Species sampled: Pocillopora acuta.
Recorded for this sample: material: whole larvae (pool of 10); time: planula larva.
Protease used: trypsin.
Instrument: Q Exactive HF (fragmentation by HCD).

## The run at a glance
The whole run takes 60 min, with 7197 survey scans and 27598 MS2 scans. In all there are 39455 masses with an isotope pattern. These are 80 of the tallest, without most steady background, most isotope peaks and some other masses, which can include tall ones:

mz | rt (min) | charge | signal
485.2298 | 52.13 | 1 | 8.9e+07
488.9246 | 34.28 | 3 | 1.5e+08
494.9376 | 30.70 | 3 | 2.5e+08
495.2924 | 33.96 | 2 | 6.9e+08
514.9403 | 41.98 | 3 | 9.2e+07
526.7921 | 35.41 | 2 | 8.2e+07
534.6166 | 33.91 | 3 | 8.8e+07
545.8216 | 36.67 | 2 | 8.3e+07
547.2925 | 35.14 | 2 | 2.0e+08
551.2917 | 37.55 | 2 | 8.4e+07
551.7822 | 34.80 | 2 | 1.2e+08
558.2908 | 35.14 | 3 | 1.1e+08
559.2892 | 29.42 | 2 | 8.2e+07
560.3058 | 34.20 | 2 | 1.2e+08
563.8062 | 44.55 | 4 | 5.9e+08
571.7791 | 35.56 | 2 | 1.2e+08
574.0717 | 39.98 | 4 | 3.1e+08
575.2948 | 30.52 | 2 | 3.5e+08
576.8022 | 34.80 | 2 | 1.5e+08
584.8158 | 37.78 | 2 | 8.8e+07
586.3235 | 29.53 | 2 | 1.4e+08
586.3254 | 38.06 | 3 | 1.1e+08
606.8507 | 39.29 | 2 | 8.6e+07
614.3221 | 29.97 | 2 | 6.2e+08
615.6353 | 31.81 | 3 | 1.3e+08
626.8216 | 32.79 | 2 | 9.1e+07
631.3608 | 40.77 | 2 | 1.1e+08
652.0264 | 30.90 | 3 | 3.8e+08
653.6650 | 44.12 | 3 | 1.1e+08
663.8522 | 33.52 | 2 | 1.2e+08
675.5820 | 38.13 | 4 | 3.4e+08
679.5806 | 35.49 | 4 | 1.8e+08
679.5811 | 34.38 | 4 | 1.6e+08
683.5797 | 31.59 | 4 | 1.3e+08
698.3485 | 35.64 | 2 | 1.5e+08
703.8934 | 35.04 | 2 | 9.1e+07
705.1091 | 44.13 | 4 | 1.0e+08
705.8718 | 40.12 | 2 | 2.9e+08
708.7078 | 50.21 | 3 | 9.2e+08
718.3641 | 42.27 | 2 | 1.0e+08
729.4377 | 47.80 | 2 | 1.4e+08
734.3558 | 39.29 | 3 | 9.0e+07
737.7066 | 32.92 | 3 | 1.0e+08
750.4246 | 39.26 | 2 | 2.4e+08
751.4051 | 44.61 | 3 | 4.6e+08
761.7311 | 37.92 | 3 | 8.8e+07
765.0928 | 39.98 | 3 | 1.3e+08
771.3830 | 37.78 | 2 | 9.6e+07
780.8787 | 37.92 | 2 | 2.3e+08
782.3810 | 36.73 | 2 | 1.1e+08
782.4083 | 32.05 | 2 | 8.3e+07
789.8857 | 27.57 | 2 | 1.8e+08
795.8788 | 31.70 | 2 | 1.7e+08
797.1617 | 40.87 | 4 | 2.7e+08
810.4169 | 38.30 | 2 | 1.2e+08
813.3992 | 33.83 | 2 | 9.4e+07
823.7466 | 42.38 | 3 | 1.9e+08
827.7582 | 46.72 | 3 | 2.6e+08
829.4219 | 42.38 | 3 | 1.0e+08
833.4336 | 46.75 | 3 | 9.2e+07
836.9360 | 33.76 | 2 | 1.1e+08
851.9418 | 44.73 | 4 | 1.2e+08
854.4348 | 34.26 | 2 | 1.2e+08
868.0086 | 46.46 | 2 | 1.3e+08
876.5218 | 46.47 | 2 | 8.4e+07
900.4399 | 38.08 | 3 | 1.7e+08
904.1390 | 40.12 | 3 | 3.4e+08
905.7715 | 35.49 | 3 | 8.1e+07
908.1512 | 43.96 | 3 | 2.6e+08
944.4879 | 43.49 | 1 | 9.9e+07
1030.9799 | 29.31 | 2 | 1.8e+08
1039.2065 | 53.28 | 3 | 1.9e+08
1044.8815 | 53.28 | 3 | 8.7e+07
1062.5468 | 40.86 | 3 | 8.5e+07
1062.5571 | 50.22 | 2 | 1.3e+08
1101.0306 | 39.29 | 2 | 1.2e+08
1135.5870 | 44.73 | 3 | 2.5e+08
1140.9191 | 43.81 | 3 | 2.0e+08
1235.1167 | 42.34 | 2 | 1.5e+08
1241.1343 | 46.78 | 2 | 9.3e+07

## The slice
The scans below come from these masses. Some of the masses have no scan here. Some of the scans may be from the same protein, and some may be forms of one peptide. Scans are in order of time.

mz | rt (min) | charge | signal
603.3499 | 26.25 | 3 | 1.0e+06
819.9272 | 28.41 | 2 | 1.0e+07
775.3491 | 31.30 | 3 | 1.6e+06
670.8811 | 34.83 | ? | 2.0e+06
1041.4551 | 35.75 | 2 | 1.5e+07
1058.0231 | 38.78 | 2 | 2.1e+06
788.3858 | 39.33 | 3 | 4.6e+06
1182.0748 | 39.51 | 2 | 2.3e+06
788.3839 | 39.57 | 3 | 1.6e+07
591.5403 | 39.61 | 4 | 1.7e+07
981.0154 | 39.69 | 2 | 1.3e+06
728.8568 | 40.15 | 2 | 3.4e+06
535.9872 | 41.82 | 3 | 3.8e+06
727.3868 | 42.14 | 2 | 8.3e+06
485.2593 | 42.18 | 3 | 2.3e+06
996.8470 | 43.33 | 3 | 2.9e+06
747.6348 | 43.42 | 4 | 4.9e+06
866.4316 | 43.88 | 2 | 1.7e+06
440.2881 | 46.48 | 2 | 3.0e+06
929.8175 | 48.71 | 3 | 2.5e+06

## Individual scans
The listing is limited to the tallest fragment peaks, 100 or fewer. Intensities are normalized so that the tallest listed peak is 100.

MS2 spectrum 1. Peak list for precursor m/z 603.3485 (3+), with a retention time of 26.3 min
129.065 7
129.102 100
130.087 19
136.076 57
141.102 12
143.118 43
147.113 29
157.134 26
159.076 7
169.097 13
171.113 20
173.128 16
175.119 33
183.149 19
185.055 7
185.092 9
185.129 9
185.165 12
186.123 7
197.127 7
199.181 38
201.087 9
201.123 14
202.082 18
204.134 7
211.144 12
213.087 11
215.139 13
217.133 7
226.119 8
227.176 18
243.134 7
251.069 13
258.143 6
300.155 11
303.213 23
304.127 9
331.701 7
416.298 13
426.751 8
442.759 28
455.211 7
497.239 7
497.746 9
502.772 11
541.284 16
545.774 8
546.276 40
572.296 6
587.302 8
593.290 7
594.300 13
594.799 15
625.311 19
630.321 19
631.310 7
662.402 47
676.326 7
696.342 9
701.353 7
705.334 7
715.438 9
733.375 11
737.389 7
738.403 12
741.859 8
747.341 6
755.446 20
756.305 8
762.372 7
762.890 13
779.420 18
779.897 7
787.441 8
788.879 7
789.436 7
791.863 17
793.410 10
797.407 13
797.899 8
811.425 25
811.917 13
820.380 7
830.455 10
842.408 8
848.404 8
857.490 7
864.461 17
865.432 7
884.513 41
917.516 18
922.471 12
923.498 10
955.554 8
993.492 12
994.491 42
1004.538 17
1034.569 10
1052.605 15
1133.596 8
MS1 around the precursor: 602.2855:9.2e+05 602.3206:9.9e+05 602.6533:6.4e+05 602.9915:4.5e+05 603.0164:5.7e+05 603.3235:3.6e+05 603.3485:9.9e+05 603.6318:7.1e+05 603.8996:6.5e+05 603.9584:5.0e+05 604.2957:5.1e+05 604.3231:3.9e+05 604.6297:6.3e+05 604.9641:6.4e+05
Proposed sequence: KLKAENAPAPDLEVAIK as its M+1 isotope, moderate
From: Glycine--tRNA ligase (pdam_00008406, A0A3M6TVV1, Pocillopora damicornis), if the peptide is right
Fragment ions:
129.102	y1-H2O+
884.513	y8+
147.113	y1+
442.759	y8++
755.446	b7+
130.087	y1-NH3+
1052.605	y10+
426.751	b8++
955.554	y9+

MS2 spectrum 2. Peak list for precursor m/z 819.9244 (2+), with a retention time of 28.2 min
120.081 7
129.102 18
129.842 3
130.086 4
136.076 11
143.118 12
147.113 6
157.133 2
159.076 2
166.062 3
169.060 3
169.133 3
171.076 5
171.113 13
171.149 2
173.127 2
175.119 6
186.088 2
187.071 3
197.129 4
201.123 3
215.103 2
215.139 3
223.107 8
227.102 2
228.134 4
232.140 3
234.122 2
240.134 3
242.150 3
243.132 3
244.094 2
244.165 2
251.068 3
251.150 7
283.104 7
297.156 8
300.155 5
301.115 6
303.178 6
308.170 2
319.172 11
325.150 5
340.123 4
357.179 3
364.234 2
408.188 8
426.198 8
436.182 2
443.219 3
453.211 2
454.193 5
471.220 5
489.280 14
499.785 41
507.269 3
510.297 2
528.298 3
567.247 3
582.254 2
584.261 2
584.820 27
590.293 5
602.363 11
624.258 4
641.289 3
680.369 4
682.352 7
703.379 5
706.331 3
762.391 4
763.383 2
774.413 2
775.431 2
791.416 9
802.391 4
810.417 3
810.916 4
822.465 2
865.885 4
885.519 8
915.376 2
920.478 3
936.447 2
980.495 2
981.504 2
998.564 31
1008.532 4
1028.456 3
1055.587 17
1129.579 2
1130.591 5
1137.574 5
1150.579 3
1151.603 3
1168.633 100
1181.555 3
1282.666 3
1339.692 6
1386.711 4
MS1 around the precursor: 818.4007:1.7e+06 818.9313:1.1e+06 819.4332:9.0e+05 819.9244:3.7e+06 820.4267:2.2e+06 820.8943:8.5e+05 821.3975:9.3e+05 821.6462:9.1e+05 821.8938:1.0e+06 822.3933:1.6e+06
Proposed sequence: GLEGNP[+15.9949]GP[+15.9949]P[+15.9949]GIIGISGR, moderate
From: Fibrillar collagen NC1 domain-containing protein (pdam_00004902, A0A3M6TM24, Pocillopora damicornis), if the peptide is right
Fragment ions:
1168.633	y12+
499.785	y10++
998.564	y10+
584.820	y12++
1055.587	y11+
489.280	y5+
171.113	b2+
143.118	a2+
319.172	y3+
602.363	y6+
791.416	y16++
885.519	y9+
283.104	EGN-H2O internal
301.115	EGN internal
1339.692	y14+
175.119	y1+
300.155	b3+
454.193	b5-NH3+
171.076	P[+15.9949]G internal
471.220	b5+
810.916	prec-H2O++
624.258	b7-NH3+
201.123	IS internal
1151.603	y12-NH3+
567.247	b6-NH3+
528.298	y11++
215.139	LE-CO internal
187.071	EG internal
1282.666	y13+
243.132	LE internal
1150.579	b12+
232.140	y2+
641.289	b7+
169.060	EG-H2O internal
357.179	b4+
159.076	EG-CO internal
453.211	b5-H2O+
227.102	P[+15.9949]P[+15.9949] internal
584.261	b6+
173.127	IS-CO internal

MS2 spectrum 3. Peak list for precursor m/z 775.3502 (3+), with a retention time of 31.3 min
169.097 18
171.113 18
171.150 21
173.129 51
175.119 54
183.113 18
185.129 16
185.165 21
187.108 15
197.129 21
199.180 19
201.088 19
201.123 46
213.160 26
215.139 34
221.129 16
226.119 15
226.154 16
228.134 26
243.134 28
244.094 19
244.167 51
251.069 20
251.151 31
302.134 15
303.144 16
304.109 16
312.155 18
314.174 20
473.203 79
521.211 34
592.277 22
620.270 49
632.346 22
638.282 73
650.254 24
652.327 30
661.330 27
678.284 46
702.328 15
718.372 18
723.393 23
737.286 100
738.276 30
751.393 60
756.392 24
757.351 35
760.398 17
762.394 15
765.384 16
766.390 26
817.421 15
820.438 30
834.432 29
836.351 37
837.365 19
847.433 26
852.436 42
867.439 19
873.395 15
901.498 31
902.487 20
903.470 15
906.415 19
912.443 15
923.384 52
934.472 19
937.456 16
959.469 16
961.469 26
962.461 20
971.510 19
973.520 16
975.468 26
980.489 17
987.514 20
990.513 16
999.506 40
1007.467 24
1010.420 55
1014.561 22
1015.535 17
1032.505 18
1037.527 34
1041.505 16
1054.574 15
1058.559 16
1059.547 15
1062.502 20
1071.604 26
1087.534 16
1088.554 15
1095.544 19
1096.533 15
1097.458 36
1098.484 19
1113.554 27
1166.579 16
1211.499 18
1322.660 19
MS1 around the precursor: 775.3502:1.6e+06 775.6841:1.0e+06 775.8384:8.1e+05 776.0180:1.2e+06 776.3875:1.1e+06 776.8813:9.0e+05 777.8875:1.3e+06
Proposed sequence: SRGFGFVTFNNSSSVSEAC[+57.0215]DR, very high
From: RRM domain-containing protein (pdam_00004121, A0A3M6UCA4, Pocillopora damicornis)
Fragment ions:
737.286	y6+
751.393	b7+
1010.420	y9+
175.119	y1+
923.384	y8+
852.436	b8+
999.506	b9+
836.351	y7+
1097.458	y10+
521.211	y4+
652.327	b6+
834.432	b8-H2O+
1113.554	b10+
650.254	y5+
723.393	a7+
1095.544	b10-H2O+
971.510	a9+
1211.499	y11+
1096.533	b10-NH3+

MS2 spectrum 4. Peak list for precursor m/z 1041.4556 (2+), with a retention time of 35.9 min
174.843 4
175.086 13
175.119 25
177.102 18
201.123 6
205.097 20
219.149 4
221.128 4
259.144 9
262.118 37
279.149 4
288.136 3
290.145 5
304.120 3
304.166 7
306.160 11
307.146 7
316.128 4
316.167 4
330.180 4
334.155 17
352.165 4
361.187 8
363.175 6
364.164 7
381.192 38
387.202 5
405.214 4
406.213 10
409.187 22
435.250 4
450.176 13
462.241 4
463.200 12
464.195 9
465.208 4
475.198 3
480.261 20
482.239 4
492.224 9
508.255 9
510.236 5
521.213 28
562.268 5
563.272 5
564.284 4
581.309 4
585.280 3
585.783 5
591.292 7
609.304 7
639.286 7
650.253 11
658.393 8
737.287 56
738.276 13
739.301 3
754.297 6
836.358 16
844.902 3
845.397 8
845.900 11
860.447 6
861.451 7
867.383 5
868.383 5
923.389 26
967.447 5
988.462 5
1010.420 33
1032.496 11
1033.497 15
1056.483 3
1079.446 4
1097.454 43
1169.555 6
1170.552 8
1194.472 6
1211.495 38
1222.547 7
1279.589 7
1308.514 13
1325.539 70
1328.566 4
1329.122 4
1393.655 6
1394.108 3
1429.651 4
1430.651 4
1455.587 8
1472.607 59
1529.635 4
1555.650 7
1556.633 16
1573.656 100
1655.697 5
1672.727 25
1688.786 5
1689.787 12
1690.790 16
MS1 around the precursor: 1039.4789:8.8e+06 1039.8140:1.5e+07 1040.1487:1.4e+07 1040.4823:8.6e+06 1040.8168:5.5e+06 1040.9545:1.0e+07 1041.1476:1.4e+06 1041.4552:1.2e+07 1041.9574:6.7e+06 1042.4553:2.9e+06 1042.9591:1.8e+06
Proposed sequence: GFGFVTFNNSSSVSEAC[+57.0215]DR as its M+1 isotope, very high
From: RRM domain-containing protein (pdam_00004121, A0A3M6UCA4, Pocillopora damicornis)
Fragment ions:
1573.656	y14+
1325.539	y12+
1472.607	y13+
737.287	y6+
1097.454	y10+
1211.495	y11+
381.192	a4+
262.118	b3+
1010.420	y9+
521.213	y4+
923.389	y8+
1672.727	y15+
175.119	y1+
409.187	b4+
205.097	b2+
480.261	a5+
177.102	a2+
836.358	y7+
1556.633	y14-NH3+
450.176	y3+
1308.514	y12-NH3+
650.253	y5+
508.255	b5+
1455.587	y13-NH3+
591.292	b6-H2O+
304.166	GFV internal
609.304	b6+
1555.650	y14-H2O+
1194.472	y11-NH3+
201.123	VT internal
290.145	y2+
1655.697	y15-NH3+
581.309	a6+
405.214	GFVT internal
1079.446	y10-H2O+
352.165	FGF internal

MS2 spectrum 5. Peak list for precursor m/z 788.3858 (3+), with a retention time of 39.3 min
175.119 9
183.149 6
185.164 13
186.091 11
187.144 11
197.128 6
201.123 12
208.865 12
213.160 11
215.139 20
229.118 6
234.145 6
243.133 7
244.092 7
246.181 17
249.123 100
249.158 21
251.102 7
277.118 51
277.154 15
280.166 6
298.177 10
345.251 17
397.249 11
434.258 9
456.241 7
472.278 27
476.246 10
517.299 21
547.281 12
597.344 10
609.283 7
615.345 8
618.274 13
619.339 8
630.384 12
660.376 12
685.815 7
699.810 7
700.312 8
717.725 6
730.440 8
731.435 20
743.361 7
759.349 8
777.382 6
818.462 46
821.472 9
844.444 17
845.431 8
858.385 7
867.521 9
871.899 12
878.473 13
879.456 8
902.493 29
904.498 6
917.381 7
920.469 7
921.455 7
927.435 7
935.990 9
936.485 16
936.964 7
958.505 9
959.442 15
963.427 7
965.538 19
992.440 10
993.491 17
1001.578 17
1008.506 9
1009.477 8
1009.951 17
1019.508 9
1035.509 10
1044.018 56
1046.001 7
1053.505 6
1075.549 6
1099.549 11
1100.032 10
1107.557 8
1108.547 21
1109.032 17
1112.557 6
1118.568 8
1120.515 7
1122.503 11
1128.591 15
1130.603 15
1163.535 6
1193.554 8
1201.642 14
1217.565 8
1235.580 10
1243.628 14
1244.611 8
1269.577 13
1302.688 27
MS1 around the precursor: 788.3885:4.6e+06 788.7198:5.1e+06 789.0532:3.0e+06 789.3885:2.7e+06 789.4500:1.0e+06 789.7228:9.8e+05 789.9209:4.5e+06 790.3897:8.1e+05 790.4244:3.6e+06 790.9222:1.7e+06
Proposed sequence: FETDDDRLKDYFSTIGDVVK, very high
From: RRM domain-containing protein (pdam_00004121, A0A3M6UCA4, Pocillopora damicornis)
Fragment ions:
249.123	a2+
1044.018	y18++
277.118	b2+
818.462	y8+
1108.547	y19++
517.299	y5+
731.435	y7+
215.139	TI internal
965.538	y9+
345.251	y3+
246.181	y2+
1009.951	b17++
993.491	y17++
1109.032	b19++
936.485	y16++ M+1
1128.591	y10+
1243.628	y11+
618.274	b10++
878.473	y15++
630.384	y6+
1099.549	y19-H2O++
187.144	TI-CO internal
1035.509	y18-NH3++
1100.032	b19-H2O++
992.440	b8+
935.990	y16++
700.312	b11++ M+1
1217.565	b10-H2O+
609.283	b10-H2O++
699.810	b11++
1120.515	b9+
858.385	b14-H2O++
197.128	TI-H2O internal

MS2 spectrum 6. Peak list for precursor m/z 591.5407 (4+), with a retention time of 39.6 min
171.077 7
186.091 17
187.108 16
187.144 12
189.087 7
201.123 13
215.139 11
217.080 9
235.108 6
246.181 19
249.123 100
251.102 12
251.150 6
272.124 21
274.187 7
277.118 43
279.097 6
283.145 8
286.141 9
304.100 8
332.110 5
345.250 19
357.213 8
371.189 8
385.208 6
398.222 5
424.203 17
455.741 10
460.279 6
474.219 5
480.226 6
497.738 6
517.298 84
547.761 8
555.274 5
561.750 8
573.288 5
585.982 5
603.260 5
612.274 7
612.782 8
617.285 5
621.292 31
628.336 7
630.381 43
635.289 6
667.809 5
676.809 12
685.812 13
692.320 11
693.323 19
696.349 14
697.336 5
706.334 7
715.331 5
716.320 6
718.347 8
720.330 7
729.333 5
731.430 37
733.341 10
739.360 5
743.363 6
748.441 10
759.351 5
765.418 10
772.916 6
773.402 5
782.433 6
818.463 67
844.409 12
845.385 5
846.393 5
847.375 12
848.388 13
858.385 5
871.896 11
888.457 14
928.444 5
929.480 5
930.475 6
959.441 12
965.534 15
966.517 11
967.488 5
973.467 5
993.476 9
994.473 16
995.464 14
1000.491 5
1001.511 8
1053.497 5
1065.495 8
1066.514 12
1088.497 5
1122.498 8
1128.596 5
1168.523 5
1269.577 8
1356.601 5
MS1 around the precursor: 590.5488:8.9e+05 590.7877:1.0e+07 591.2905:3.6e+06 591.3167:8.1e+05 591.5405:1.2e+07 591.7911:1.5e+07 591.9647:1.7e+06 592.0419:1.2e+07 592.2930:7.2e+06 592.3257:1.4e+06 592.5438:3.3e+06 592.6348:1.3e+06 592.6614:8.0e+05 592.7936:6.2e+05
The same neutral mass as scan 5, at another charge and at about the same time. Shared peaks include that scan's y2+, y3+, y5+, y6+, y7+, y8+, y9+ and y10+.
Proposed sequence: FETDDDRLKDYFSTIGDVVK, very high
From: RRM domain-containing protein (pdam_00004121, A0A3M6UCA4, Pocillopora damicornis)
Fragment ions:
249.123	a2+
517.298	y5+
818.463	y8+
277.118	b2+
630.381	y6+
731.430	y7+
272.124	GDV internal
246.181	y2+
345.250	y3+
965.534	y9+
696.349	y18+++
187.144	TI-CO internal
251.102	DY-CO internal
215.139	TI internal
217.080	TD internal
286.141	IGD internal
357.213	y7-H2O++
171.077	ST-H2O internal
189.087	ST internal
385.208	IGDV internal
635.289	b16+++
235.108	FS internal
279.097	DY internal
460.279	y4+
1128.596	y10+
858.385	b14-H2O++
739.360	y19+++
585.982	y15+++
332.110	TDD internal

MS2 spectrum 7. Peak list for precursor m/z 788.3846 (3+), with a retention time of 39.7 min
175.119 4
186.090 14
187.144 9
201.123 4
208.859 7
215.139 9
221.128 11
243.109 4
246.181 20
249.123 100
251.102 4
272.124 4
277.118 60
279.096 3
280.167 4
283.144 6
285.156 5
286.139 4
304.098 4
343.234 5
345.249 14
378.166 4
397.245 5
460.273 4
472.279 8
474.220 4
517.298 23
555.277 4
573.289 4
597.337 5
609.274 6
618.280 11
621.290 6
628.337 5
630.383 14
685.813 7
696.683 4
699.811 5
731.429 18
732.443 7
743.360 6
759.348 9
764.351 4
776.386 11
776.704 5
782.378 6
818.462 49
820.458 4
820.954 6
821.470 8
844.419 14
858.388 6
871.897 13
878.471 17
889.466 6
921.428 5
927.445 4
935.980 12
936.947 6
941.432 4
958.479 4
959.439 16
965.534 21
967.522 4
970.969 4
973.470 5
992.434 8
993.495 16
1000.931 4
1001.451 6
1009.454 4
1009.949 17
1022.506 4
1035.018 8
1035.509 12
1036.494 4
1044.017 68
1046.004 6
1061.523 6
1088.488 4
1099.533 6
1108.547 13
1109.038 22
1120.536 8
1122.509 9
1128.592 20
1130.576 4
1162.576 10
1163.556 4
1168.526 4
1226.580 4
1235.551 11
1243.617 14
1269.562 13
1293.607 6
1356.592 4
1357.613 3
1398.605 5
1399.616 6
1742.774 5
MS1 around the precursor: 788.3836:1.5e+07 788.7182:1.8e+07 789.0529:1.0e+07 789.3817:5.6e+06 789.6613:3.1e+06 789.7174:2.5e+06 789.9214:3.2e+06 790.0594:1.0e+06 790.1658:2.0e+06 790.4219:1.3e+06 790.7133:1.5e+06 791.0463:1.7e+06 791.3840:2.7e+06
Same neutral mass as scan 6, in a different charge state and at about the same time. Shared peaks include scan 6's y3+, y4+, y5+, y6+, y7+, y8+, y9+ and y10+.
Proposed sequence: FETDDDRLKDYFSTIGDVVK, very high
From: RRM domain-containing protein (pdam_00004121, A0A3M6UCA4, Pocillopora damicornis)
Fragment ions:
249.123	a2+
1044.017	y18++
277.118	b2+
818.462	y8+
517.298	y5+
965.534	y9+
246.181	y2+
1128.592	y10+
731.429	y7+
878.471	y15++
1009.949	b17++
993.495	y17++
630.383	y6+
345.249	y3+
1243.617	y11+
1108.547	y19++
1035.509	y18-NH3++
935.980	y16++
618.280	b10++
1235.551	b10+
215.139	TI internal
187.144	TI-CO internal
1035.018	y18-H2O++
1120.536	b9+
992.434	b8+
782.378	prec-H2O+++
609.274	b10-H2O++
1099.533	y19-H2O++
820.954	y14++
858.388	b14-H2O++
1399.616	b11+ M+1
699.811	b11++
1398.605	b11+
272.124	GDV internal
251.102	DY-CO internal
286.139	IGD internal
460.273	y4+
378.166	b3+
279.096	DY internal

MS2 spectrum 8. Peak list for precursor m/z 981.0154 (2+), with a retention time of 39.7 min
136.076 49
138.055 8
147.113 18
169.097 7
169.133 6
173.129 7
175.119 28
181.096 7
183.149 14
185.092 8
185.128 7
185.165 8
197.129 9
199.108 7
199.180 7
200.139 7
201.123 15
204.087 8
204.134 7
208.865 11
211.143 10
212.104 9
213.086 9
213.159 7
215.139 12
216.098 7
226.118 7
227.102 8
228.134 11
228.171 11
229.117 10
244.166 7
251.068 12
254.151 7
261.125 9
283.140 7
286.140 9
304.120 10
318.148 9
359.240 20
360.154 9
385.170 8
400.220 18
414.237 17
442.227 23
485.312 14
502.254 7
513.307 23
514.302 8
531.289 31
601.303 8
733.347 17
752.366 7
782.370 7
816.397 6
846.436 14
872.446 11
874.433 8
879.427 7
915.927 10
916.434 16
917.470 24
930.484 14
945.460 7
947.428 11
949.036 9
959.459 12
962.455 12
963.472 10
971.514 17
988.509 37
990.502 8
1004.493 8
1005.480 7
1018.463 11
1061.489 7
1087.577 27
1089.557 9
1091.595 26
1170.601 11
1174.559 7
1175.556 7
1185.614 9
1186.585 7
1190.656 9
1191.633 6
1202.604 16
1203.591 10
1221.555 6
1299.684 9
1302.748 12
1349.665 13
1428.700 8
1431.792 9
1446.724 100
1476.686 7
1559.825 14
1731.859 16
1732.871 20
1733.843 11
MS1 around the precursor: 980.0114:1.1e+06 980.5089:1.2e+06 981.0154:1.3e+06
Proposed sequence: VKGDLPFDVAALSDGDLAR as its M+2 isotope, very high
From: LEM domain-containing protein (pdam_00013707, A0A3M6V778, Pocillopora damicornis)
Fragment ions:
1446.724	y14+
988.509	y10+
531.289	y5+
175.119	y1+
1087.577	y11+
917.470	y9+
513.307	b5+
359.240	y3+
1732.871	y17+ M+1
400.220	b4+
414.237	KGDL internal
733.347	y7+
971.514	b9+
1731.859	y17+
1202.604	y12+
485.312	a5+
846.436	y8+
930.484	y18++
1349.665	y13+
228.171	b2+
872.446	b8+
211.143	b2-NH3+
360.154	PFD internal
286.140	GDL internal
601.303	PFDVAA internal

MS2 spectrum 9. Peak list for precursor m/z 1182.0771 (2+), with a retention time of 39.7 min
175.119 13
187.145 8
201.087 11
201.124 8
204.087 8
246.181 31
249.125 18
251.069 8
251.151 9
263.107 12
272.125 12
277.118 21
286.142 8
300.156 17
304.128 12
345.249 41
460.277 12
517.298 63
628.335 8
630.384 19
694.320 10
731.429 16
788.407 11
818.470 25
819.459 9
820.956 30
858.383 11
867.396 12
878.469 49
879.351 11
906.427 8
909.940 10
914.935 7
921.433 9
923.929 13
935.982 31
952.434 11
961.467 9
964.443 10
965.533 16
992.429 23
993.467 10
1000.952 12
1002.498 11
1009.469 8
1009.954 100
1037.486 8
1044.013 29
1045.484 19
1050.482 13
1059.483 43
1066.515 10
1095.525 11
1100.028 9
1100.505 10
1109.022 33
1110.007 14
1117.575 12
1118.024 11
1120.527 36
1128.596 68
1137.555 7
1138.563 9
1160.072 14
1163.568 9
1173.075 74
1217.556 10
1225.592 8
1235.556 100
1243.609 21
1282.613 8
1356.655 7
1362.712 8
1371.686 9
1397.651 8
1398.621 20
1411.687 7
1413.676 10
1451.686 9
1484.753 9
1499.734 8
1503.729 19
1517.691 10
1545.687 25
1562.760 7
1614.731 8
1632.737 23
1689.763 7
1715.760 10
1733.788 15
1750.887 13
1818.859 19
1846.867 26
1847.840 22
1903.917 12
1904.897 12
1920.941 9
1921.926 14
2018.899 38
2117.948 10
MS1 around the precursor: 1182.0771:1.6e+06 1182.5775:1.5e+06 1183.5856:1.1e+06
The same neutral mass as scan 5, in a different charge state and at about the same time. Recurring here: that scan's y7+, y8+, y9+, y10+, y11+, y15++, y16++ and y18++.
Proposed sequence: FETDDDRLKDYFSTIGDVVK, very high
From: RRM domain-containing protein (pdam_00004121, A0A3M6UCA4, Pocillopora damicornis)
Fragment ions:
1009.954	b17++
1235.556	b10+
1173.075	prec-H2O++
1128.596	y10+
517.298	y5+
878.469	y15++
1059.483	b18++
345.249	y3+
2018.899	b17+
1120.527	b9+
1109.022	b19++
935.982	y16++
246.181	y2+
820.956	y14++
1044.013	y18++
1846.867	b15+
1545.687	b12+
818.470	y8+
1632.737	b13+
992.429	b8+
1243.609	y11+
277.118	b2+
1398.621	b11+
630.384	y6+
1818.859	a15+
249.125	a2+
965.533	y9+
731.429	y7+
923.929	b15++
1050.482	b18-H2O++
867.396	b14++
272.125	GDV internal
460.277	y4+
1000.952	b17-H2O++
952.434	b16++
858.383	b14-H2O++
879.351	b7+
1217.556	b10-H2O+
1100.505	b19-NH3++
964.443	a8+
1715.760	b14-H2O+
1517.691	a12+
2117.948	b18+
1100.028	b19-H2O++
286.142	IGD internal

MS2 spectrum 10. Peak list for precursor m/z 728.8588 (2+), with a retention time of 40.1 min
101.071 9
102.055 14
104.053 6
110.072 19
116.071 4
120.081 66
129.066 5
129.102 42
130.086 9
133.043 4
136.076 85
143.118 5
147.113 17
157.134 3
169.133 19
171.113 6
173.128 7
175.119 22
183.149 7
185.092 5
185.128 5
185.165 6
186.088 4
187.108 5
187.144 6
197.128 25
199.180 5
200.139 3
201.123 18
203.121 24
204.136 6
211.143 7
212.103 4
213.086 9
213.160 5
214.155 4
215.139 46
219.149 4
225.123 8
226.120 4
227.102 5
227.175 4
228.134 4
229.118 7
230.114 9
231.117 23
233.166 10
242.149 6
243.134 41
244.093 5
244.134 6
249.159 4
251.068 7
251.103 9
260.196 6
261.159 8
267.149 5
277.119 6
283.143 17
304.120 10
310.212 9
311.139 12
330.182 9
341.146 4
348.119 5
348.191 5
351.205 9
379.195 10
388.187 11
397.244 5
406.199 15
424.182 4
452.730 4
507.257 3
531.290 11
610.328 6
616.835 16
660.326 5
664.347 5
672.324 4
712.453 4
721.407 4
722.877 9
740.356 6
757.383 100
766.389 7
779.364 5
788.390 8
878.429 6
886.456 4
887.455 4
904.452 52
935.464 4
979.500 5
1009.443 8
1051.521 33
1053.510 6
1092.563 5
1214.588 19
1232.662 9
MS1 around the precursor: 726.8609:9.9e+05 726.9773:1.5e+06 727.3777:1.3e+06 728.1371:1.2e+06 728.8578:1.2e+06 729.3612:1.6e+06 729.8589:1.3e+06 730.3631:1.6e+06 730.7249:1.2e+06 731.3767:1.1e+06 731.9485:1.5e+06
Proposed sequence: ELYFFPENIER, very high
From: Uncharacterized protein (pdam_00004047, A0A3M6UC29, Pocillopora damicornis)
Fragment ions:
757.383	y6+
136.076	Imm-Y
120.081	Imm-F
904.452	y7+
215.139	a2+
243.134	b2+
1051.521	y8+
175.119	y1+
1214.588	y9+
283.143	YF-CO internal
406.199	b3+
102.055	a1+
311.139	YF internal
388.187	b3-H2O+
531.290	y4+
379.195	y6++
225.123	b2-H2O+
740.356	y6-NH3+
244.093	EN internal
227.102	PE internal
660.326	y5+
452.730	y7++
228.134	NI internal
341.146	PEN internal
200.139	NI-CO internal

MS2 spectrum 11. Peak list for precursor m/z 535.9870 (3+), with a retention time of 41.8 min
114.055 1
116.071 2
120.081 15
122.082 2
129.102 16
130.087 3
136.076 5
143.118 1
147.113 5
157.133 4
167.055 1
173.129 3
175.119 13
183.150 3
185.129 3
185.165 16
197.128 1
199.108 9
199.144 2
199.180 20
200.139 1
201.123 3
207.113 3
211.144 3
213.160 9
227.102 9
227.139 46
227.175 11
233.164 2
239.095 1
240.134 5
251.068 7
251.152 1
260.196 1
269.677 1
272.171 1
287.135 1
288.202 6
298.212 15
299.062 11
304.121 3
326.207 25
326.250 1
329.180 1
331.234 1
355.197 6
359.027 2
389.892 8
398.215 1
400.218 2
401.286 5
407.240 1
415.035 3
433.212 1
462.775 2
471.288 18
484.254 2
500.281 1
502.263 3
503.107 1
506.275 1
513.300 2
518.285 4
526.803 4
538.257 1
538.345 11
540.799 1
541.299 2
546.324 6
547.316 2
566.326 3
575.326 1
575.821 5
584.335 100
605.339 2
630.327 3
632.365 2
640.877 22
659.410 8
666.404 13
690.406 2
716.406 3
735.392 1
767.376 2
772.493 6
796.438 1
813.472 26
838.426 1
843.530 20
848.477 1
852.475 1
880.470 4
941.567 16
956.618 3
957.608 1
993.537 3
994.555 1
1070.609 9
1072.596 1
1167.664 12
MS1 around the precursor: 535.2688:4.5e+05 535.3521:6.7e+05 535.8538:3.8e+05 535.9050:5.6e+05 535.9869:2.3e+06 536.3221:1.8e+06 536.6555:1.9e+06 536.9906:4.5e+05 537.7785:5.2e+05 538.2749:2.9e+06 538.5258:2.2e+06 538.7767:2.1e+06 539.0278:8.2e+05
Proposed sequence: [+42.0106]-ALVIPEKFQHILR, very high
From: Small ribosomal subunit protein uS13 (pdam_00013747, A0A3M6V3V6, Pocillopora damicornis)
Fragment ions:
584.335	y9++
227.139	b2+
813.472	y6+
326.207	b3+
640.877	y10++
471.288	y7++
185.165	LV-CO internal
941.567	y7+
298.212	a3+
120.081	Imm-F
666.404	y5+
175.119	y1+
1167.664	y9+
538.345	y4+
227.102	PE internal
1070.609	y8+
199.108	PE-CO internal
213.160	LV internal
288.202	y2+
355.197	PEK internal
401.286	y3+
575.821	y9-NH3++
526.803	y8-H2O++
502.263	PEKF internal
630.327	PEKFQ internal
211.144	IP internal
183.150	IP-CO internal
462.775	y7-NH3++
199.144	a2+
690.406	y11++
632.365	y10-NH3++
575.326	y9-H2O++
796.438	y6-NH3+
407.240	y6++
114.055	b1+
269.677	y4++
251.152	HI internal
Probably co-isolated: LLALLSQALK (2+), giving y1+ 147.113, b2+ 227.175, y2+ 260.196, y3+ 331.234, y5+ 546.324, y6+ 659.410, y7+ 772.493, y8+ 843.530, y9+ 956.618

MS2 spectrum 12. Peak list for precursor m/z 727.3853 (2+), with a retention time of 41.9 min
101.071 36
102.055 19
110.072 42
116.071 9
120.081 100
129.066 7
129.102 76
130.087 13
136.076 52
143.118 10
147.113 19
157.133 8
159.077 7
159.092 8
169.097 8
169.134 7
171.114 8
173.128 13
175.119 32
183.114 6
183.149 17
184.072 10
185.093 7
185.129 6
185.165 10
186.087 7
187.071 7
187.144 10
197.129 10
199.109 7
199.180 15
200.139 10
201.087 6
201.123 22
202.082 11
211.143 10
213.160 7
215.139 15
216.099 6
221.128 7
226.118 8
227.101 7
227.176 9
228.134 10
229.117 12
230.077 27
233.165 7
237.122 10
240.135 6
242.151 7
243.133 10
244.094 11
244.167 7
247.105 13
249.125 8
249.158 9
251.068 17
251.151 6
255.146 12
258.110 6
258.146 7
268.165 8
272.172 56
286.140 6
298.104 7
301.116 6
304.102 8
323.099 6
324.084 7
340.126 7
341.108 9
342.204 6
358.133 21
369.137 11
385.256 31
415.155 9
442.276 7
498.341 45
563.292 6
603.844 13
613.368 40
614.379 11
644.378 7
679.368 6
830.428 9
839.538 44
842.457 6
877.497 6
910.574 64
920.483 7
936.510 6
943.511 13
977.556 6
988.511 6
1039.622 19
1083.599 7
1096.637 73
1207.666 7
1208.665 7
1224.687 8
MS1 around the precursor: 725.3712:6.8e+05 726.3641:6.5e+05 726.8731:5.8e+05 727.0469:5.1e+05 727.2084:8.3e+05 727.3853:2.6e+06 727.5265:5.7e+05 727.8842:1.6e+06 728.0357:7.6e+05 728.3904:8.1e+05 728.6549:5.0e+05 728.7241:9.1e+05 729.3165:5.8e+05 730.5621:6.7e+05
Proposed sequence: NDQGEALLDILPR, very high
From: Uncharacterized protein (pdam_00004047, A0A3M6UC29, Pocillopora damicornis)
Fragment ions:
1096.637	y10+
910.574	y8+
272.172	y2+
498.341	y4+
839.538	y7+
613.368	y5+
101.071	Imm-Q
175.119	y1+
385.256	y3+
230.077	b2+
358.133	b3+
102.055	Imm-E
1039.622	y9+
603.844	y11-H2O++
255.146	y2-NH3+
202.082	a2+
415.155	b4+
341.108	b3-NH3+
1224.687	y11+
1208.665	y11-NH3+ M+1
340.126	b3-H2O+
1207.666	y11-NH3+
301.116	DQG internal
342.204	LLD internal
258.110	GEA internal

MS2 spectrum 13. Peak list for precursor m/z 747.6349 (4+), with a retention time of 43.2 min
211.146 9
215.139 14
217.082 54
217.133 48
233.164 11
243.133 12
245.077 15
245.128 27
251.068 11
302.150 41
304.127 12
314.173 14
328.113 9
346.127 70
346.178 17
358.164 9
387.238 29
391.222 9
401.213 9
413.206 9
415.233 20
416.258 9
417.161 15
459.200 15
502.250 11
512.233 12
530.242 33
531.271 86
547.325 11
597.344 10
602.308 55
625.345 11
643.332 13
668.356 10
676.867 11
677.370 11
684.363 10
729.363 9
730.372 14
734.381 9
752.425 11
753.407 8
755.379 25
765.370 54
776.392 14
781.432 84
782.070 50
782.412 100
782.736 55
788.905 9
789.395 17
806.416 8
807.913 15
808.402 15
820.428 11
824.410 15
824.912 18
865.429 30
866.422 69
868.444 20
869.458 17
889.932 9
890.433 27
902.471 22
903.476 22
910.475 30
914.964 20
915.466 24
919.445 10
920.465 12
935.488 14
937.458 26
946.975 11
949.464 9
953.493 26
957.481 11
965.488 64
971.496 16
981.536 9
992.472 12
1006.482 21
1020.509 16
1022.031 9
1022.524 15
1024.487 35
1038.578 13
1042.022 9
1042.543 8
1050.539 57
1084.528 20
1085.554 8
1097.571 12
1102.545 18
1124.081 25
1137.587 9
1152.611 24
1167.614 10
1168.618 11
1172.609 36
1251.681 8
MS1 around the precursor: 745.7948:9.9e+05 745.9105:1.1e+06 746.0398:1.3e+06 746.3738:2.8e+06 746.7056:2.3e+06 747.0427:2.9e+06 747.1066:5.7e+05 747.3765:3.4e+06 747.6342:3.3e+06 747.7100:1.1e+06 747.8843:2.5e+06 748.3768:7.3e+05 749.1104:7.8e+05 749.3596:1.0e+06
Proposed sequence: TDEIAIPFGITVDFDTVNKEPHSATLR as its M+1 isotope, very high
From: Glycine--tRNA ligase (pdam_00008406, A0A3M6TVV1, Pocillopora damicornis)
Fragment ions:
781.432	y7+
346.127	b3+
965.488	y17++
1050.539	y19++
217.082	b2+
782.070	y21+++
302.150	PFG internal
1172.609	y21++
530.242	b5+
910.475	y8+
865.429	y15++
1124.081	y20++
1152.611	y10+
915.466	y16++ M+1
914.964	y16++
415.233	IPFG internal
807.913	y14++
1022.524	y18++ M+1
314.173	EIA internal
643.332	b6+
1038.578	y9+
512.233	b5-H2O+
547.325	y5+
502.250	a5+
677.370	y12++ M+1
676.867	y12++
668.356	y12-NH3++
328.113	b3-H2O+
1042.022	y19-NH3++
391.222	y7++
358.164	DEI internal
734.381	y13++
1022.031	y18++
1251.681	y11+

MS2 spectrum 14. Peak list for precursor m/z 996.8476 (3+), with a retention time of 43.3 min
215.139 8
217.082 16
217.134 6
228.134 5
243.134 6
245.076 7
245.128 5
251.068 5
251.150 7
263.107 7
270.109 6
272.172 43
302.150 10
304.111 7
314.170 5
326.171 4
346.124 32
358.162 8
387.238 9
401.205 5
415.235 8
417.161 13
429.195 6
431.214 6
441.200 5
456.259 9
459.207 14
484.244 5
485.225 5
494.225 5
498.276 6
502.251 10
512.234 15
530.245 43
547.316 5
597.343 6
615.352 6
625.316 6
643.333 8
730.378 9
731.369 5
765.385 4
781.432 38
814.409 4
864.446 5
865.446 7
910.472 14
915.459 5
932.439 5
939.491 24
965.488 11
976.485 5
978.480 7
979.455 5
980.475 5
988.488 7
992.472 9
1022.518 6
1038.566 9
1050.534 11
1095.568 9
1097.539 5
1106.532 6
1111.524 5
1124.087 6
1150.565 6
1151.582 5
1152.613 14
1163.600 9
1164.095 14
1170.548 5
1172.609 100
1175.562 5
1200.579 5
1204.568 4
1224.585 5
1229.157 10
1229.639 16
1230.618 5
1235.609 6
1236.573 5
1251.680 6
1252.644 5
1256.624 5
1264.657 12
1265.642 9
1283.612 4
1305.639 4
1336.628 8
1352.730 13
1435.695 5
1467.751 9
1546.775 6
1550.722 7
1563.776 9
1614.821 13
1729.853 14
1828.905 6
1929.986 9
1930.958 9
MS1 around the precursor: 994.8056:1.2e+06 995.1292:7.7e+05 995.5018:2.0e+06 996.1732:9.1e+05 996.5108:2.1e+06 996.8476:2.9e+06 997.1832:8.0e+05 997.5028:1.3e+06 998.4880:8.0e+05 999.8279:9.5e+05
Proposed sequence: TDEIAIPFGITVDFDTVNKEPHSATLR as its M+2 isotope, very high
From: Glycine--tRNA ligase (pdam_00008406, A0A3M6TVV1, Pocillopora damicornis)
Fragment ions:
1172.609	y21++
530.245	b5+
781.432	y7+
346.124	b3+
217.082	b2+
512.234	b5-H2O+
1729.853	y15+
910.472	y8+
1164.095	y21-NH3++
1152.613	y10+
459.207	b4+
1614.821	y14+
1352.730	y12+
1264.657	y23++
965.488	y17++
1050.534	y19++
1229.157	y22++
502.251	a5+
302.150	PFG internal
1467.751	y13+
1929.986	y17+
1163.600	y21-H2O++
1930.958	b18-H2O+
1038.566	y9+
643.333	b6+
358.162	DEI internal
215.139	IT internal
415.235	IPFG internal
245.076	DE internal
429.195	DEIA internal
1828.905	y16+
431.214	a4+
1251.680	y11+
615.352	PFGITV internal
243.134	EI internal
625.316	b6-H2O+
1124.087	y20++
217.134	PF-CO internal
314.170	EIA internal
547.316	y5+
245.128	PF internal
441.200	b4-H2O+

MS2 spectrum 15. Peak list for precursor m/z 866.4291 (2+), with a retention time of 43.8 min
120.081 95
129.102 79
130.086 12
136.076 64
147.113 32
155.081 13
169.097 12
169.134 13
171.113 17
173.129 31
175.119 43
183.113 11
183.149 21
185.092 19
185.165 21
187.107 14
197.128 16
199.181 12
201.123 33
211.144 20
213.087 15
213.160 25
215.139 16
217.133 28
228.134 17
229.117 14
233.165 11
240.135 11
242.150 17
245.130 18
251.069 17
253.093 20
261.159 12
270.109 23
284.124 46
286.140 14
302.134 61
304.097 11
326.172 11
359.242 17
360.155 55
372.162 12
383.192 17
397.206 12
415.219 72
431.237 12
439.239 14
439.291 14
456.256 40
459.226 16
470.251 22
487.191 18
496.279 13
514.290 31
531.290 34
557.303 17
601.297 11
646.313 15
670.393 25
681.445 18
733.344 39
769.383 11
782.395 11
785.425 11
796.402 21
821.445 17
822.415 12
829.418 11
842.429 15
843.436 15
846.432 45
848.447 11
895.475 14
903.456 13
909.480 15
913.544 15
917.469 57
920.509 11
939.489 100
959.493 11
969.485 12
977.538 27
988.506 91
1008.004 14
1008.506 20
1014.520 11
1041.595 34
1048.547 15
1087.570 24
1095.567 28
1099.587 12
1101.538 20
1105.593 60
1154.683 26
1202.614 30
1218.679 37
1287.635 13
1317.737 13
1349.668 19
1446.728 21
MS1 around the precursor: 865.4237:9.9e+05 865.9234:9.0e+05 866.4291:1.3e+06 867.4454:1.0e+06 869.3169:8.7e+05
Proposed sequence: GDLPFDVAALSDGDLAR, very high
From: LEM domain-containing protein (pdam_00013707, A0A3M6V778, Pocillopora damicornis)
Fragment ions:
120.081	Imm-F
988.506	y10+
917.469	y9+
360.155	PFD internal
846.432	y8+
175.119	y1+
456.256	y4-H2O+
733.344	y7+
531.290	y5+
1202.614	y12+
1087.570	y11+
1446.728	y14+
1349.668	y13+
383.192	b4+
242.150	VAA internal
359.242	y3+
459.226	PFDV internal
646.313	y6+
286.140	b3+
326.172	DLP internal
601.297	PFDVAA internal
829.418	y8-NH3+

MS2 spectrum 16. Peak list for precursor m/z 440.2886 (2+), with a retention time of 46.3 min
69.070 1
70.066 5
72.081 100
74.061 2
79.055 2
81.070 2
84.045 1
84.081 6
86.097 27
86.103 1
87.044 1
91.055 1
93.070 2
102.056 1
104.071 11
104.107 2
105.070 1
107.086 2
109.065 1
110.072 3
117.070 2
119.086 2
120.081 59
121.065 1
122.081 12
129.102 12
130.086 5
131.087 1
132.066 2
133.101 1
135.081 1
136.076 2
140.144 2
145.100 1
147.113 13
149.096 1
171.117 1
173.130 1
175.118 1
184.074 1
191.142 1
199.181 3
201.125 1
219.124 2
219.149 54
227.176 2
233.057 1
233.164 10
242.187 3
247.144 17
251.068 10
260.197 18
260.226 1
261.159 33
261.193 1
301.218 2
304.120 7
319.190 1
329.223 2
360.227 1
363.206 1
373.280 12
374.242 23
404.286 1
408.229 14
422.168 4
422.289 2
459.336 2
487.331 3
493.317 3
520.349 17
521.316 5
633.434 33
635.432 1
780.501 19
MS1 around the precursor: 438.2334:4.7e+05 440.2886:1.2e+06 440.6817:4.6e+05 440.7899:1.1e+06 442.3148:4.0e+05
Proposed sequence: VFLFLLK, very high
From: Glycine--tRNA ligase (pdam_00008406, A0A3M6TVV1, Pocillopora damicornis)
Fragment ions:
72.081	Imm-V
120.081	Imm-F
219.149	a2+
261.159	FL internal
633.434	y5+
86.097	Imm-L/I
374.242	LFL internal
780.501	y6+
260.197	y2+
247.144	b2+
520.349	y4+
408.229	FLF internal
147.113	y1+
129.102	y1-H2O+
373.280	y3+
233.164	FL-CO internal
84.081	Imm-K-NH3
130.086	y1-NH3+
242.187	y2-H2O+
199.181	LL-CO internal
487.331	LFLL internal
227.176	LL internal
360.227	b3+

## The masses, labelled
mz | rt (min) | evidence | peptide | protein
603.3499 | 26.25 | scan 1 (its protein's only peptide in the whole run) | KLKAENAPAPDLEVAIK as its M+1 isotope (uncertain) | Glycine--tRNA ligase (A0A3M6TVV1), if the peptide is right (rests on one peptide)
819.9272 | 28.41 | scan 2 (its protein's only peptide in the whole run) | GLEGNP[+15.9949]GP[+15.9949]P[+15.9949]GIIGISGR (uncertain) | Fibrillar collagen NC1 domain-containing protein (A0A3M6TM24), if the peptide is right (rests on one peptide)
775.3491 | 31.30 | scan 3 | SRGFGFVTFNNSSSVSEAC[+57.0215]DR | RRM domain-containing protein (A0A3M6UCA4)
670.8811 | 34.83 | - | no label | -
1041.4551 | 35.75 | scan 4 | GFGFVTFNNSSSVSEAC[+57.0215]DR as its M+1 isotope | RRM domain-containing protein (A0A3M6UCA4)
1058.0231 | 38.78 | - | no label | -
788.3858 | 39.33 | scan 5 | FETDDDRLKDYFSTIGDVVK | RRM domain-containing protein (A0A3M6UCA4)
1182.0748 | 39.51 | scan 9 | FETDDDRLKDYFSTIGDVVK | RRM domain-containing protein (A0A3M6UCA4)
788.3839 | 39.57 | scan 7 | FETDDDRLKDYFSTIGDVVK | RRM domain-containing protein (A0A3M6UCA4)
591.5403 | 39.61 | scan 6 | FETDDDRLKDYFSTIGDVVK | RRM domain-containing protein (A0A3M6UCA4)
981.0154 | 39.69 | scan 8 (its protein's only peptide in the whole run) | VKGDLPFDVAALSDGDLAR as its M+2 isotope | LEM domain-containing protein (A0A3M6V778) (rests on one peptide)
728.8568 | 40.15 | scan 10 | ELYFFPENIER | Uncharacterized protein (A0A3M6UC29)
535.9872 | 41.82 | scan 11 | [+42.0106]-ALVIPEKFQHILR | Small ribosomal subunit protein uS13 (A0A3M6V3V6)
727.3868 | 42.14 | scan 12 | NDQGEALLDILPR | Uncharacterized protein (A0A3M6UC29)
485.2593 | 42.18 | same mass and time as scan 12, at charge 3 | NDQGEALLDILPR | Uncharacterized protein (A0A3M6UC29)
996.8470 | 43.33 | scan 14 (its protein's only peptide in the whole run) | TDEIAIPFGITVDFDTVNKEPHSATLR as its M+2 isotope | Glycine--tRNA ligase (A0A3M6TVV1) (rests on one peptide)
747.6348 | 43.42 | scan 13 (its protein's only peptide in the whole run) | TDEIAIPFGITVDFDTVNKEPHSATLR as its M+1 isotope | Glycine--tRNA ligase (A0A3M6TVV1) (rests on one peptide)
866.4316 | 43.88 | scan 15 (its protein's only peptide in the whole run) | GDLPFDVAALSDGDLAR | LEM domain-containing protein (A0A3M6V778) (rests on one peptide)
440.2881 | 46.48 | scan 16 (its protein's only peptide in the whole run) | VFLFLLK | Glycine--tRNA ligase (A0A3M6TVV1) (rests on one peptide)
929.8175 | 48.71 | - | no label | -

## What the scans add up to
- Scans 3, 4, 5, 6, 7 and 9: 3 peptides of RRM domain-containing protein (pdam_00004121, A0A3M6UCA4, Pocillopora damicornis). These scans cover residues 17-36 and 48-68 of its 171 residues.
- Scans 8 and 15: 2 peptides of LEM domain-containing protein (pdam_00013707, A0A3M6V778, Pocillopora damicornis). These scans cover residues 17-35 of its 243 residues.
- Scans 10 and 12: 2 peptides of Uncharacterized protein (pdam_00004047, A0A3M6UC29, Pocillopora damicornis). These scans cover residues 50-62 and 652-662 of its 663 residues.
- Scans 13, 14 and 16: 2 peptides of Glycine--tRNA ligase (pdam_00008406, A0A3M6TVV1, Pocillopora damicornis). These scans cover residues 421-427 and 605-631 of its 678 residues. Scan 1 may belong here too.